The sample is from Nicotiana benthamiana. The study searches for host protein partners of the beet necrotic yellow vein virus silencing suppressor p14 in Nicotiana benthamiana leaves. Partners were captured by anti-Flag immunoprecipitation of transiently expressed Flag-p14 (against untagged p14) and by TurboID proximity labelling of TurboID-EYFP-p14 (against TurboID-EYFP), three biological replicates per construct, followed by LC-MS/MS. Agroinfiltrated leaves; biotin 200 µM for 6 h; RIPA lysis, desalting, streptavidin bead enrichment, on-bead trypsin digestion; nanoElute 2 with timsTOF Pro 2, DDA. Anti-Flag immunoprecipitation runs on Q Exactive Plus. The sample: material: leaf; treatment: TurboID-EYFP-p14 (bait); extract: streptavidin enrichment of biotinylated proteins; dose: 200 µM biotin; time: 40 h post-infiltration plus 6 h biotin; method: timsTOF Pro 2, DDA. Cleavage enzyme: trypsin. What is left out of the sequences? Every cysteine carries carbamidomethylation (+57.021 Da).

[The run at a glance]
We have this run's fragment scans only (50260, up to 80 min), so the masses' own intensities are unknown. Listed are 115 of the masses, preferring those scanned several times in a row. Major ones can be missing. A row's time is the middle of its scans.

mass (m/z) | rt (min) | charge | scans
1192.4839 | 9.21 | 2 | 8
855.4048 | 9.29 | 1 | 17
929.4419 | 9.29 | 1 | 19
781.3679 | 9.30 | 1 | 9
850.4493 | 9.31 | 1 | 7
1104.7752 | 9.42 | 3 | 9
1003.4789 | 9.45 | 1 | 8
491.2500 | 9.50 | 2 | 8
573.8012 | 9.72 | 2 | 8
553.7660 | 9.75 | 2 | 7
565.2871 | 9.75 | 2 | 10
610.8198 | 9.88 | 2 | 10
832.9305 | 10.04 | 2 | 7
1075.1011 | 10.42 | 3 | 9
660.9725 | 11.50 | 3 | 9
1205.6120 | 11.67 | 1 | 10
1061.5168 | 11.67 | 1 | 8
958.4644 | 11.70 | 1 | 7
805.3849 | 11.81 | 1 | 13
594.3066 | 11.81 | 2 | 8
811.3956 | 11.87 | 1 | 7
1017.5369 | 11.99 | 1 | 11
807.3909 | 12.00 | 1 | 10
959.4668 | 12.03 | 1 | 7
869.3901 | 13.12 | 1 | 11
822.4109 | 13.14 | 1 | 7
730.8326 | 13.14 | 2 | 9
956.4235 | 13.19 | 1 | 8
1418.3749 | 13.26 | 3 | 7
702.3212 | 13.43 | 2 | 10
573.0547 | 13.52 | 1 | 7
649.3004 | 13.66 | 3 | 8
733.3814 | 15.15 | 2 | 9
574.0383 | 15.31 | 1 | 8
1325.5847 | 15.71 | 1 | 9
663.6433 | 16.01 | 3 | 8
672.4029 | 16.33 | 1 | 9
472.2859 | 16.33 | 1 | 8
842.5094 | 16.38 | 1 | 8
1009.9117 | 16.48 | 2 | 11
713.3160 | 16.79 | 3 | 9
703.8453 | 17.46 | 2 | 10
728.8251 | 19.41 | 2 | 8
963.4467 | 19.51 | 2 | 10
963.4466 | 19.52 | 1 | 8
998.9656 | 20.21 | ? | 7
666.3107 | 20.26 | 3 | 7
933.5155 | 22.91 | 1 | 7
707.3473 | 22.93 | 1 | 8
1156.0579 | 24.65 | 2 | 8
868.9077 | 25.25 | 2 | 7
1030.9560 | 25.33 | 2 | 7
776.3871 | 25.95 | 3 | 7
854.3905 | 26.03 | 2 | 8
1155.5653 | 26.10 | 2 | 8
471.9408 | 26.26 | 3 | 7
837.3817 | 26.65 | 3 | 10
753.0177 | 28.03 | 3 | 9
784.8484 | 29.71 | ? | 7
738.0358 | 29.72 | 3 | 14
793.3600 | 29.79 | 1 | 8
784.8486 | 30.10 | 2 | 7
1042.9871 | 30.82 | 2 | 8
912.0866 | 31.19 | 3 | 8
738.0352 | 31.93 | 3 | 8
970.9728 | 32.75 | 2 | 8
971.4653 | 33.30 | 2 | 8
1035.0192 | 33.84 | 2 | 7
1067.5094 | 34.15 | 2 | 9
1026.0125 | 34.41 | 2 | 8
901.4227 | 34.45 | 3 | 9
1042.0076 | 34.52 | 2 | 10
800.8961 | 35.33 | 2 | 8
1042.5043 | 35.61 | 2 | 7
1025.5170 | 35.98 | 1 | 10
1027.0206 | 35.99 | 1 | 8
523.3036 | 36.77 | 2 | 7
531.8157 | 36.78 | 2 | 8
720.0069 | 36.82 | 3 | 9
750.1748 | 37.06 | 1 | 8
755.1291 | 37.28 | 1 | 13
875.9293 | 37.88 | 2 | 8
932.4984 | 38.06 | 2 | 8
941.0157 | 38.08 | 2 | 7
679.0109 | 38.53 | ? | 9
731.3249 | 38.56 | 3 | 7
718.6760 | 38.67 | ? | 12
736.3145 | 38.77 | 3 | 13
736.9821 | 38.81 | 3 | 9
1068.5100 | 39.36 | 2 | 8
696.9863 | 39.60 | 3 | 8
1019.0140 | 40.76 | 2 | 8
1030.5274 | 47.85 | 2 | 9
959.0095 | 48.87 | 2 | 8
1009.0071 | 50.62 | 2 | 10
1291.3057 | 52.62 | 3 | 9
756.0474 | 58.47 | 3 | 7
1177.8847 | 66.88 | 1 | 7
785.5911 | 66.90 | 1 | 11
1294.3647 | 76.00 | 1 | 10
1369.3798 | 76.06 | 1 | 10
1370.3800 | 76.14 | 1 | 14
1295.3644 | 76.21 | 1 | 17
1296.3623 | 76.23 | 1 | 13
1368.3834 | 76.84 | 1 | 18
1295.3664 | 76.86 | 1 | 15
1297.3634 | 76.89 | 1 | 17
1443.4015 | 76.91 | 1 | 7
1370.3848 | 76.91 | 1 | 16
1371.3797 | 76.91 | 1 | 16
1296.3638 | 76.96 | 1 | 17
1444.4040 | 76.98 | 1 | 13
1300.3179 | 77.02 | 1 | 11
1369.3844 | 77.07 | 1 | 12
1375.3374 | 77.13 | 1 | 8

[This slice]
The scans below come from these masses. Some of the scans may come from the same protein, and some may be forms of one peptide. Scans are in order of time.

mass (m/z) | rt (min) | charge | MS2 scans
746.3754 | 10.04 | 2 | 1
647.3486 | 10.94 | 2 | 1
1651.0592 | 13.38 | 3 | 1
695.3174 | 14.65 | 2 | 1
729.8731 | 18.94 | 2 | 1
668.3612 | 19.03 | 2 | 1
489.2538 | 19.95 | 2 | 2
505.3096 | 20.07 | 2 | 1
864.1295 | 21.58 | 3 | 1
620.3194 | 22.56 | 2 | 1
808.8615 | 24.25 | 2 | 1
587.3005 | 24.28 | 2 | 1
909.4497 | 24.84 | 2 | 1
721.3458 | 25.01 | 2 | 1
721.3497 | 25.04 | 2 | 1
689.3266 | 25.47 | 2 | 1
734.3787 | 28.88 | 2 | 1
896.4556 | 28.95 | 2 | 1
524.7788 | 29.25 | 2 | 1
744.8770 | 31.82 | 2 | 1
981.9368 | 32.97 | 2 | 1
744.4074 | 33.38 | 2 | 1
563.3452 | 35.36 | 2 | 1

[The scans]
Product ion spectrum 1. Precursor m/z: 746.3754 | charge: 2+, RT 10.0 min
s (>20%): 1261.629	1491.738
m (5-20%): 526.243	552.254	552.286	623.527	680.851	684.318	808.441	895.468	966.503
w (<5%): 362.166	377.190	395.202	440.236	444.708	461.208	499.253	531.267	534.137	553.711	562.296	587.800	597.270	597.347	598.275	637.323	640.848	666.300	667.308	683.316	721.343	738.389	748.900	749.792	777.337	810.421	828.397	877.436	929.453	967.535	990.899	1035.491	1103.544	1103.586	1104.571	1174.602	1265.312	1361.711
Matched peaks: 808.441 -> y6; 895.468 -> y7 +S; 966.503 -> y8 +A; 1103.544 -> y9 +H; 552.286 -> y9 2+; 1174.602 -> y10 +A; 587.800 -> y10 2+; 1261.629 -> y11 +S; 680.851 -> y12 2+ +V; 526.243 -> b5; 597.270 -> b6 +A; 684.318 -> b7 +S; 877.436 -> y7-H2O; 666.300 -> b7-H2O; 1035.491 -> b10-H2O; 1491.738 -> precursor; 395.202 -> VSAH internal
Suggested sequence: MVSAHASQQIYTR (prob. 0.99)
Protein: 40S ribosomal protein S25 (LOC104212185, A0A1U7UZX1, Nicotiana sylvestris)

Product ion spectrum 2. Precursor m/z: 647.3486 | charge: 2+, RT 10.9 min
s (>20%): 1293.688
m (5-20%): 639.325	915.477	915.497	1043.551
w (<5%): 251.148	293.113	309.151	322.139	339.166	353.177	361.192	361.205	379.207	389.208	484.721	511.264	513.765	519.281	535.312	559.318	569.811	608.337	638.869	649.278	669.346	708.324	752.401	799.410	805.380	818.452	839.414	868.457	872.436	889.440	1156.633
Matched peaks: 389.208 -> y3 +VDR; 559.318 -> y5 +AV; 818.452 -> y8 +TAS; 915.497 -> y9 +P; 1043.551 -> y10 +Q; 1156.633 -> y11 +L; 251.148 -> b2 +HL; 379.207 -> b3 +Q; 513.765 -> y10-NH3 2+; 569.811 -> y11-H2O 2+; 361.192 -> b3-H2O; 1293.688 -> precursor
Suggested sequence: HLQPTASAVVDR (prob. 0.99)
Protein: Uncharacterized protein LOC107761629 (LOC107761629, A0AC58T9L0, Nicotiana tabacum)

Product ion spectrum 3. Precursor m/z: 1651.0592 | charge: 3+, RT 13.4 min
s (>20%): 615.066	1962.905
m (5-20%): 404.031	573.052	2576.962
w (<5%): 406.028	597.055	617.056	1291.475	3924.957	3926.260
Matched peaks: none made
Suggested sequence: unknown

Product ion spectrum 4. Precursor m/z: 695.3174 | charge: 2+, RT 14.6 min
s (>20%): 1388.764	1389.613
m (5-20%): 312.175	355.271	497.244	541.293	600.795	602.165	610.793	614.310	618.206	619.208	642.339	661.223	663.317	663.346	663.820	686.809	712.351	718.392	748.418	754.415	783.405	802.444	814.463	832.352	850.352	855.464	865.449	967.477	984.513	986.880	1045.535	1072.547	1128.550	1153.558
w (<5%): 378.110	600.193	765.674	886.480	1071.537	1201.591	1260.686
Matched peaks: 312.175 -> y2 +HR; 754.415 -> y6; 855.464 -> y7 +T; 984.513 -> y8 +E; 1071.537 -> y9 +S; 600.795 -> y10 2+ +E; 850.352 -> b7; 967.477 -> y8-NH3; 618.206 -> b5-H2O; 663.317 -> precursor-CH4SO 2+; 686.809 -> precursor-NH3 2+; 663.820 -> precursor-CH4SO 2+ isotope
Suggested sequence: (ac)-M(ox)ESETLTIDHR (prob. 0.99)
Protein: Ethylene-insensitive protein 2 (LOC104233577, A0A1U7XEA4, Nicotiana sylvestris)

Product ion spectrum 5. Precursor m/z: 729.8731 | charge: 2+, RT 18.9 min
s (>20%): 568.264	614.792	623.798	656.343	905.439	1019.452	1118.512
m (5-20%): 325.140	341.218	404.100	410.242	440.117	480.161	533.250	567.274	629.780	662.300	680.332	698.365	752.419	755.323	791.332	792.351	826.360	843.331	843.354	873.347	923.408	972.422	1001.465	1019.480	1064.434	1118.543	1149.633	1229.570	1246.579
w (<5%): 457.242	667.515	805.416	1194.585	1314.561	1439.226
Matched peaks: 533.250 -> y4; 662.300 -> y5 +E; 791.332 -> y6 +E; 1019.452 -> y8 +DI; 1118.512 -> y9 +V; 1246.579 -> y10 +Q; 623.798 -> y10 2+; 680.332 -> y11 2+ +L; 341.218 -> b3 +VLQ; 1229.570 -> y10-NH3; 614.792 -> y10-H2O 2+
Suggested sequence: VLQVDIEEEQEK (prob. 0.99)
Protein: Inorganic phosphate transporter 1-4-like (LOC104216802, A0A1U7VJX8, Nicotiana sylvestris)

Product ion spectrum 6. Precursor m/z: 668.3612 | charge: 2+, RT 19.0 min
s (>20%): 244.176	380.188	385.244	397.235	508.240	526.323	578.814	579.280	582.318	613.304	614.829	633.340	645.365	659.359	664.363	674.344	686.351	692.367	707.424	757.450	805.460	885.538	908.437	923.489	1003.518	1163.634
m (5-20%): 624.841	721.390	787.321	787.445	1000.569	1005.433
Matched peaks: 757.450 -> y7; 885.538 -> y8 +K; 1000.569 -> y9 +D; 1163.634 -> y10 +Y; 582.318 -> y10 2+; 579.280 -> b5; 692.367 -> b6 +L; 805.460 -> b7 +L; 674.344 -> b6-H2O; 787.445 -> b7-H2O; 1003.518 -> b9-H2O; 659.359 -> precursor-H2O 2+; 508.240 -> TYDK internal
Suggested sequence: ATYDKLLSEAPK (prob. 0.99)
Protein: 40S ribosomal protein S25 (LOC104212185, A0A1U7UZX1, Nicotiana sylvestris)

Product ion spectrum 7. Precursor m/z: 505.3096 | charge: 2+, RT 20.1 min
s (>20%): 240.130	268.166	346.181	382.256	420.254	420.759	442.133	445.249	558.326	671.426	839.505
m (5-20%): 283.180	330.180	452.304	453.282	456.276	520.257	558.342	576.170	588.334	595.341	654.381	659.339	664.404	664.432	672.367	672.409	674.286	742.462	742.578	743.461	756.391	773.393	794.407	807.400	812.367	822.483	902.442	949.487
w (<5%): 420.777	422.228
Matched peaks: 346.181 -> y4; 445.249 -> y5 +V; 558.342 -> y6 +I; 671.426 -> y7 +I; 742.462 -> y8 +A; 839.505 -> y9 +P; 420.254 -> y9 2+; 268.166 -> b3 +VAP; 664.432 -> b7; 654.381 -> y7-NH3; 822.483 -> y9-NH3
Suggested sequence: VAPAIIVGGGR (prob. 0.99)
Protein: Uncharacterized protein LOC104210232 (LOC104210232, A0A1U7UT42, Nicotiana sylvestris)

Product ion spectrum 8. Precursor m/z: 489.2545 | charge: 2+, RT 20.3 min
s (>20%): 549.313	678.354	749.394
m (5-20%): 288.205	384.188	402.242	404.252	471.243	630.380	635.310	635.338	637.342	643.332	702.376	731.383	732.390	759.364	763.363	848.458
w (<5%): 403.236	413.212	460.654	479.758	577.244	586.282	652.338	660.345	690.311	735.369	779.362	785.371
Matched peaks: 288.205 -> y2 +LR; 402.242 -> y3 +N; 549.313 -> y4 +F; 678.354 -> y5 +E; 749.394 -> y6 +A; 848.458 -> y7 +V; 690.311 -> b6; 660.345 -> y5-H2O; 731.383 -> y6-H2O; 785.371 -> b7-H2O
Suggested sequence: EVAEFNLR (prob. 0.99)
Protein: PRKR-interacting protein 1 (LOC104247223, A0A1U7YRP0, Nicotiana sylvestris)

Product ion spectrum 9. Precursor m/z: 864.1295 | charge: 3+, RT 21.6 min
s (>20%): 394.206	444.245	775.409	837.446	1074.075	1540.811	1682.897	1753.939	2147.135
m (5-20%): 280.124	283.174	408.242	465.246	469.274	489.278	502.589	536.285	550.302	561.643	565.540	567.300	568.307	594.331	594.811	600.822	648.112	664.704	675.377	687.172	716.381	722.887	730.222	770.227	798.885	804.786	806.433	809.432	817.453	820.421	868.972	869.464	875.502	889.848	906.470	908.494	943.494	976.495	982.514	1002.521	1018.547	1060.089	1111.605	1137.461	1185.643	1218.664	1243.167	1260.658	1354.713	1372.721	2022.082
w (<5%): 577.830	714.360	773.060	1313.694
Matched peaks: none made
Suggested sequence: none found

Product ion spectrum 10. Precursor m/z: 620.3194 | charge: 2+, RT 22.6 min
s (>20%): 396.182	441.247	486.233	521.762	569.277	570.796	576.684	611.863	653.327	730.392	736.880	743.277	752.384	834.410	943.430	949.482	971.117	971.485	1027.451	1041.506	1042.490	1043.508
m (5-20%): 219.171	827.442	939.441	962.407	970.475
Matched peaks: 752.384 -> y7; 970.475 -> y9 +SM; 1041.506 -> y10 +A; 570.796 -> y11 2+ +V; 949.482 -> b9
Suggested sequence: VVASMFNTVSGK (prob. 0.90)
Protein: UDP-glucose 6-dehydrogenase (LOC104241122, A0A1U7Y6C2, Nicotiana sylvestris)

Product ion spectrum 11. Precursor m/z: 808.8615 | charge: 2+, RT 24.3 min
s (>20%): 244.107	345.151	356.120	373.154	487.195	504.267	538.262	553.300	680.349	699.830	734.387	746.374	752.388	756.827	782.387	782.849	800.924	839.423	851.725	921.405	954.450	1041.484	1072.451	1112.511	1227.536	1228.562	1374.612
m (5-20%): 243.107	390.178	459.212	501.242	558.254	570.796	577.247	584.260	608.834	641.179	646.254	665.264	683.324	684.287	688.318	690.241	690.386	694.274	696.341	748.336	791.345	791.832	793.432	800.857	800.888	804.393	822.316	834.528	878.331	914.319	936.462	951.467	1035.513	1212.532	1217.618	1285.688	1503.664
Matched peaks: 752.388 -> y6; 839.423 -> y7 +S; 954.450 -> y8 +D; 1041.484 -> y9 +S; 1112.511 -> y10 +A; 1227.536 -> y11 +D; 1374.612 -> y12 +F; 243.107 -> b2 +NQ; 390.178 -> b3 +F; 734.387 -> y6-H2O; 373.154 -> b3-NH3; 487.195 -> b4-H2O; 646.254 -> b6-NH3
Suggested sequence: NQFDASDSTFSLER (prob. 0.99)
Protein: Ethylene-insensitive protein 2 (LOC104233577, A0A1U7XEA4, Nicotiana sylvestris)

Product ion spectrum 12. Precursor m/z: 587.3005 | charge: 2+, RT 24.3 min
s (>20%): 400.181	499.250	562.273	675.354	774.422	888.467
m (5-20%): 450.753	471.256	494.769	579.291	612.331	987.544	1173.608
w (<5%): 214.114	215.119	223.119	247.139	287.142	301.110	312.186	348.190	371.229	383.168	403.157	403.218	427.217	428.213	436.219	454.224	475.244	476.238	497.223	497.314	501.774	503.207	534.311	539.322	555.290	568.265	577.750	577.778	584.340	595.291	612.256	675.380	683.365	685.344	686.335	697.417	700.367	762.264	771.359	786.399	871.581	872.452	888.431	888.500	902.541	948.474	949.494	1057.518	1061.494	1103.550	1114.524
Matched peaks: 475.244 -> y3 +WNR; 562.273 -> y4 +S; 675.354 -> y5 +I; 774.422 -> y6 +V; 888.467 -> y7 +N; 987.544 -> y8 +V; 400.181 -> b4; 499.250 -> b5 +V; 612.331 -> b6 +I; 436.219 -> y7-NH3 2+; 471.256 -> a5; 584.340 -> a6; 428.213 -> DVNV internal
Suggested sequence: ADVNVISWNR (prob. 0.99)
Protein: Glutamate-rich WD repeat-containing protein 1 isoform X1 (LOC104243094, A0A1U7Y088, Nicotiana sylvestris)

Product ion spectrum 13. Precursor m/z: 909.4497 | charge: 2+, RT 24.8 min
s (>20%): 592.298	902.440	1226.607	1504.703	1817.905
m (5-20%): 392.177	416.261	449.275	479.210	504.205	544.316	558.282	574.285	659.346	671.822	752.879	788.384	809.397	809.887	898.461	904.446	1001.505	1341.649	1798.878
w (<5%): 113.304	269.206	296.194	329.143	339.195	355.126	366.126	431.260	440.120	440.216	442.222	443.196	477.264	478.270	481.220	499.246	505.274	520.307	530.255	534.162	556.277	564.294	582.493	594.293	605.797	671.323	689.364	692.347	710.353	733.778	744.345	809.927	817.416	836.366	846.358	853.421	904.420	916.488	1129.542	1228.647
Matched peaks: 416.261 -> y3 +IQR; 544.316 -> y4 +Q; 659.346 -> y5 +D; 788.384 -> y6 +E; 902.440 -> y7 +N; 1001.505 -> y8 +V; 1129.542 -> y9 +Q; 1226.607 -> y10 +P; 1341.649 -> y11 +D; 671.323 -> y11 2+; 1504.703 -> y12 +Y; 809.397 -> y13 2+ +I; 477.264 -> b4; 592.298 -> b5 +D; 689.364 -> b6 +P; 817.416 -> b7 +Q; 916.488 -> b8 +V; 556.277 -> y9-H2O 2+; 744.345 -> y12-NH3 2+; 296.194 -> b3-H2O; 574.285 -> b5-H2O; 898.461 -> b8-H2O; 449.275 -> a4; 1817.905 -> precursor; 440.216 -> DPQV internal; 479.210 -> SIYD internal; 504.205 -> YDPQ internal
Suggested sequence: LSIYDPQVNEDQIQR (prob. 0.99)
Protein: UDP-glucose 6-dehydrogenase (LOC104241122, A0A1U7Y6C2, Nicotiana sylvestris)

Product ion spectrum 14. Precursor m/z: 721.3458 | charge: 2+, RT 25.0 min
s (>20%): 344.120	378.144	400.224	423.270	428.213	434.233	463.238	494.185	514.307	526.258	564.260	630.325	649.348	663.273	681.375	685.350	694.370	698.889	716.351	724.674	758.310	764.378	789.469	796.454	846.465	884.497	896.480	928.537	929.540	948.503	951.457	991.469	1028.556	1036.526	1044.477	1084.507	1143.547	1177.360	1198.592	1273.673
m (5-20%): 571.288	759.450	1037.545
Matched peaks: 649.348 -> y5; 764.378 -> y6 +D; 948.503 -> y8 +LA; 1198.592 -> y10 +YS; 494.185 -> b4
Suggested sequence: NEYSLADPELYK (prob. 0.90)
Protein: Protein SCAR (LOC104229260, A0A1U7WS87, Nicotiana sylvestris)

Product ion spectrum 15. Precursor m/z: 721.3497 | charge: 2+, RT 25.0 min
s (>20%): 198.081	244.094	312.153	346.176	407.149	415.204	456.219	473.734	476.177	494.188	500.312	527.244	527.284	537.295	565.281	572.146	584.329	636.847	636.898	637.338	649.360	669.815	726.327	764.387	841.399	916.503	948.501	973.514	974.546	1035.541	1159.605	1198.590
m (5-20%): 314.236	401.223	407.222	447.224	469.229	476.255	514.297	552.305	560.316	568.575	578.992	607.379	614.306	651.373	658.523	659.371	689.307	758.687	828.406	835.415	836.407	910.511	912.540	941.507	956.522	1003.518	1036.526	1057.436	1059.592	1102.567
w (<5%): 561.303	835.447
Same precursor as scan 14 and at about the same time. Shared peaks include that scan's b4, y5, y6, y8 and y10.
Matched peaks: 552.305 -> y4; 649.360 -> y5 +P; 764.387 -> y6 +D; 835.415 -> y7 +A; 948.501 -> y8 +L; 1035.541 -> y9 +S; 1198.590 -> y10 +Y; 244.094 -> b2 +NE; 407.149 -> b3 +Y; 494.188 -> b4 +S; 476.177 -> b4-H2O
Suggested sequence: NEYSLADPELYK (prob. 0.99)
Protein: Protein SCAR (LOC104229260, A0A1U7WS87, Nicotiana sylvestris)
Probably mixed in: AVLGEGASVVLDGQK, 2+, precursor 721.90. Ions: 447.224 -> y4; 527.284 -> b6; 659.371 -> y6; 1159.605 -> y12

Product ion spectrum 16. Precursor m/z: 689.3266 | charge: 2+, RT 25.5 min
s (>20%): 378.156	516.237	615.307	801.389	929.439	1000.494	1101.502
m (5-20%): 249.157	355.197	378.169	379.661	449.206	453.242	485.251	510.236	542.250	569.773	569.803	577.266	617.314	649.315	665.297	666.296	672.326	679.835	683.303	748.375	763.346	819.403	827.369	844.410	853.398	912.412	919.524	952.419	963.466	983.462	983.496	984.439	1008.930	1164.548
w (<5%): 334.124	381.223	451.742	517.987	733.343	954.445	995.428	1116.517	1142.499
Matched peaks: 516.237 -> y4; 615.307 -> y5 +V; 801.389 -> y6 +W; 929.439 -> y7 +Q; 1000.494 -> y8 +A; 378.169 -> b3 +DVY; 449.206 -> b4 +A; 577.266 -> b5 +Q; 763.346 -> b6 +W; 912.412 -> y7-NH3; 983.462 -> y8-NH3; 844.410 -> b7-H2O; 485.251 -> AQWV internal
Suggested sequence: DVYAQWVPEDR (prob. 0.99)
Protein: UDP-glucose 6-dehydrogenase (LOC104241122, A0A1U7Y6C2, Nicotiana sylvestris)

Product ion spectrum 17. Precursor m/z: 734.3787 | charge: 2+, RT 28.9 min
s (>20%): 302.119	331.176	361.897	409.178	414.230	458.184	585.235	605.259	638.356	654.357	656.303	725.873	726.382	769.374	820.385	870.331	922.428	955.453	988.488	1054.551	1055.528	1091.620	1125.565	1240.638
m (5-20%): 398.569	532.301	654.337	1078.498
Matched peaks: 654.337 -> y6; 769.374 -> y7 +D; 955.453 -> y8 +W; 1240.638 -> y11 +SVV; 414.230 -> b4; 725.873 -> precursor-NH3 2+
Suggested sequence: QVSVVWDAYTATK (prob. 0.90)
Protein: UDP-glucose 6-dehydrogenase (LOC104241122, A0A1U7Y6C2, Nicotiana sylvestris)

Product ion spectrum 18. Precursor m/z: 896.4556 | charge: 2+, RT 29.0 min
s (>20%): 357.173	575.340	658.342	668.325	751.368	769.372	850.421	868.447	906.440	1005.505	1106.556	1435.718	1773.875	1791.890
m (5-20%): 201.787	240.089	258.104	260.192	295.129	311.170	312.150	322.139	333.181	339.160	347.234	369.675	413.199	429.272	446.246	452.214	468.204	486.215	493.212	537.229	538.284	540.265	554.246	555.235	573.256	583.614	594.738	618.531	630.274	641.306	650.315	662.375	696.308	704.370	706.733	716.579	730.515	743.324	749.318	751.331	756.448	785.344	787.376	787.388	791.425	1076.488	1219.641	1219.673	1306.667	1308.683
Matched peaks: 260.192 -> y2 +LK; 347.234 -> y3 +S; 575.340 -> y5 +DL; 662.375 -> y6 +S; 791.425 -> y7 +E; 906.440 -> y8 +D; 1005.505 -> y9 +V; 1106.556 -> y10 +T; 1219.641 -> y11 +L; 1306.667 -> y12 +S; 1435.718 -> y13 +E; 258.104 -> b2 +EQ; 357.173 -> b3 +V; 486.215 -> b4 +E; 573.256 -> b5 +S; 787.388 -> b7 +LT; 339.160 -> b3-H2O; 468.204 -> b4-H2O; 555.235 -> b5-H2O; 668.325 -> b6-H2O; 769.372 -> b7-H2O; 868.447 -> b8-H2O; 1791.890 -> precursor
Suggested sequence: EQVESLTVDESDLSLK (prob. 0.90)
Protein: 65-kDa microtubule-associated protein 1-like (LOC104213077, A0A1U7V332, Nicotiana sylvestris)

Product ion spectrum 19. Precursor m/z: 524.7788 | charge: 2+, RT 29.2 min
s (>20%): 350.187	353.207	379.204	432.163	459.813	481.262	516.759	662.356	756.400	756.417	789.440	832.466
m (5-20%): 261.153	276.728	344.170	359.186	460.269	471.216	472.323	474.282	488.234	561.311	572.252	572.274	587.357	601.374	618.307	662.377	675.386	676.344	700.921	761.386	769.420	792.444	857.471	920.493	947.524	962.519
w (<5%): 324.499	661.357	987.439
Matched peaks: 474.282 -> y3 +LWR; 561.311 -> y4 +S; 662.356 -> y5 +T; 832.466 -> y7 +GI; 481.262 -> y8 2+ +E; 488.234 -> b5; 344.170 -> y2-NH3
Suggested sequence: SEGITSLWR (prob. 0.80)
Protein: Mitochondrial uncoupling protein 5-like (LOC104213526, A0A1U7VG81, Nicotiana sylvestris), if the peptide is right

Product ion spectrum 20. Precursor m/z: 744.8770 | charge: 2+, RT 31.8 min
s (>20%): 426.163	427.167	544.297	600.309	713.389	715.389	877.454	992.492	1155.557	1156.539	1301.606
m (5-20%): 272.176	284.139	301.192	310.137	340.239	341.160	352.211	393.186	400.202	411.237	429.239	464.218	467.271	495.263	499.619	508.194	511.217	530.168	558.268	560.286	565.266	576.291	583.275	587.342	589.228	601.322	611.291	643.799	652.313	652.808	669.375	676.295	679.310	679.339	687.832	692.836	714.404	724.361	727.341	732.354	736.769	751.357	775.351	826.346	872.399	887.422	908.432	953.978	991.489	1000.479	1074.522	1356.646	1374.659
Matched peaks: none made
Suggested sequence: unidentified

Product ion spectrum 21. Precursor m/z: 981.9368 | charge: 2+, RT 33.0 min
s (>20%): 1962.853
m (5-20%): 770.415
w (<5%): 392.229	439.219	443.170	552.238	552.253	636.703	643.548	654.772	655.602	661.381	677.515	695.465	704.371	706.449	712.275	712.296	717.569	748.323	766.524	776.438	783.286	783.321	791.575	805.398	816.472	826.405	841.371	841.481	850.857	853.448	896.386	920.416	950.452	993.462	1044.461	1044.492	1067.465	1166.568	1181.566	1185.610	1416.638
Matched peaks: 552.238 -> y5; 712.275 -> y6 +C; 783.321 -> y7 +A; 896.386 -> y8 +L; 920.416 -> b8; 1067.465 -> b9 +F; 1962.853 -> precursor
Suggested sequence: (ac)-GSVFDEKDFLACCGSTK (prob. 0.80) / GSVFDEK(ac)DFLACCGSTK (prob. 0.05)
Protein: Uric acid degradation bifunctional protein TTL-like isoform X1 (LOC107773252, A0AC58TCI5, Nicotiana tabacum)

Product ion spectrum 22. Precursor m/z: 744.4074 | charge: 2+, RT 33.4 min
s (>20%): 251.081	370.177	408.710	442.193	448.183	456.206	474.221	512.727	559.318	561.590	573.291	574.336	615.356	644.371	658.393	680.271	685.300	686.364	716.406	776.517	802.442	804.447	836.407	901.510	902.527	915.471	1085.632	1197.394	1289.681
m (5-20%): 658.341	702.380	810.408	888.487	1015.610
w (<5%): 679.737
Matched peaks: 644.371 -> y6; 802.442 -> y8 +SA; 901.510 -> y9 +V; 1085.632 -> y11 +AL; 474.221 -> b5; 686.364 -> b7 +LV; 915.471 -> b10 +SAA; 456.206 -> b5-H2O
Suggested sequence: ISDSALVSAAVLADR (prob. 0.90)
Protein: Chaperone protein ClpB4, mitochondrial (LOC104245745, A0A1U7YLJ4, Nicotiana sylvestris)

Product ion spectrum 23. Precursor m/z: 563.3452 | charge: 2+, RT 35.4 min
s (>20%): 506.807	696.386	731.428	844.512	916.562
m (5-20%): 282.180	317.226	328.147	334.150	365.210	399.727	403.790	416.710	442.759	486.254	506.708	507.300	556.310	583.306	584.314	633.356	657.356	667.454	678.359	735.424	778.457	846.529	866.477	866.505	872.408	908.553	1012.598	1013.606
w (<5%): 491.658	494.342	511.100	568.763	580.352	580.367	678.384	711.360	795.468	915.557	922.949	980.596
Matched peaks: 731.428 -> y7; 844.512 -> y8 +L; 915.557 -> y9 +A; 1012.598 -> y10 +P; 506.807 -> y10 2+; 282.180 -> b3 +IPA; 494.342 -> b5 +LV; 696.386 -> b7 +DS; 908.553 -> b9 +LV; 678.384 -> b7-H2O; 583.306 -> PALVDS internal
Suggested sequence: IPALVDSLVAK (prob. 0.99)
Protein: 65-kDa microtubule-associated protein 1-like (LOC104213077, A0A1U7V332, Nicotiana sylvestris)

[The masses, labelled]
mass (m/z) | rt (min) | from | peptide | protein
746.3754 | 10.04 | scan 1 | MVSAHASQQIYTR | 40S ribosomal protein S25 (A0A1U7UZX1)
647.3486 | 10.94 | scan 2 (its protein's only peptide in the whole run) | HLQPTASAVVDR | Uncharacterized protein LOC107761629 (A0AC58T9L0) (rests on one peptide)
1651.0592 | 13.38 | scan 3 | no label | -
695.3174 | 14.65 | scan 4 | (ac)-M(ox)ESETLTIDHR | Ethylene-insensitive protein 2 (A0A1U7XEA4)
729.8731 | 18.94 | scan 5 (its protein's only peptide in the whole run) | VLQVDIEEEQEK | Inorganic phosphate transporter 1-4-like (A0A1U7VJX8) (rests on one peptide)
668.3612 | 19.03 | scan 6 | ATYDKLLSEAPK | 40S ribosomal protein S25 (A0A1U7UZX1)
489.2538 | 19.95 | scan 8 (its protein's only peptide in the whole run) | EVAEFNLR | PRKR-interacting protein 1 (A0A1U7YRP0) (rests on one peptide)
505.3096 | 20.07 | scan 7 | VAPAIIVGGGR | Uncharacterized protein LOC104210232 (A0A1U7UT42)
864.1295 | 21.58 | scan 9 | no label | -
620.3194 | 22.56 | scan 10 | VVASMFNTVSGK | UDP-glucose 6-dehydrogenase (A0A1U7Y6C2)
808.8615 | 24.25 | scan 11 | NQFDASDSTFSLER | Ethylene-insensitive protein 2 (A0A1U7XEA4)
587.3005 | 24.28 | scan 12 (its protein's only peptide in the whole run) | ADVNVISWNR | Glutamate-rich WD repeat-containing protein 1 isoform X1 (A0A1U7Y088) (rests on one peptide)
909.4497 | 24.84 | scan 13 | LSIYDPQVNEDQIQR | UDP-glucose 6-dehydrogenase (A0A1U7Y6C2)
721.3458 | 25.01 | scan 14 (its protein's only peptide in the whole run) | NEYSLADPELYK | Protein SCAR (A0A1U7WS87) (rests on one peptide)
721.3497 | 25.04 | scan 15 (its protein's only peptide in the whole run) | NEYSLADPELYK | Protein SCAR (A0A1U7WS87) (rests on one peptide)
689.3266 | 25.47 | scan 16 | DVYAQWVPEDR | UDP-glucose 6-dehydrogenase (A0A1U7Y6C2)
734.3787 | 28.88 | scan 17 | QVSVVWDAYTATK | UDP-glucose 6-dehydrogenase (A0A1U7Y6C2)
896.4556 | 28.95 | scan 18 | EQVESLTVDESDLSLK | 65-kDa microtubule-associated protein 1-like (A0A1U7V332)
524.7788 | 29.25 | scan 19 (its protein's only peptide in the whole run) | SEGITSLWR (uncertain) | Mitochondrial uncoupling protein 5-like (A0A1U7VG81), if the peptide is right (rests on one peptide)
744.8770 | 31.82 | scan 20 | no label | -
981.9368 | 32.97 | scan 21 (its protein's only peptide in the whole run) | (ac)-GSVFDEKDFLACCGSTK (site uncertain) | Uric acid degradation bifunctional protein TTL-like isoform X1 (A0AC58TCI5) (rests on one peptide)
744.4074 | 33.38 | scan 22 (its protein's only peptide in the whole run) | ISDSALVSAAVLADR | Chaperone protein ClpB4, mitochondrial (A0A1U7YLJ4) (rests on one peptide)
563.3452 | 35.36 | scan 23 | IPALVDSLVAK | 65-kDa microtubule-associated protein 1-like (A0A1U7V332)

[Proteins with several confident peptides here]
- Scans 1 and 6: 2 peptides of 40S ribosomal protein S25 (LOC104212185, A0A1U7UZX1, Nicotiana sylvestris). These scans cover residues 45-56 and 91-103 of its 107 residues.
- Scans 4 and 11: 2 peptides of Ethylene-insensitive protein 2 (LOC104233577, A0A1U7XEA4, Nicotiana sylvestris). These scans cover residues 1-11 and 487-500 of its 1322 residues.
- Scans 10, 13, 16 and 17: 4 peptides of UDP-glucose 6-dehydrogenase (LOC104241122, A0A1U7Y6C2, Nicotiana sylvestris). These scans cover residues 193-203, 314-325, 360-374 and 399-411 of its 480 residues.
- Scans 18 and 23: 2 peptides of 65-kDa microtubule-associated protein 1-like (LOC104213077, A0A1U7V332, Nicotiana sylvestris). These scans cover residues 144-159 and 431-441 of its 580 residues.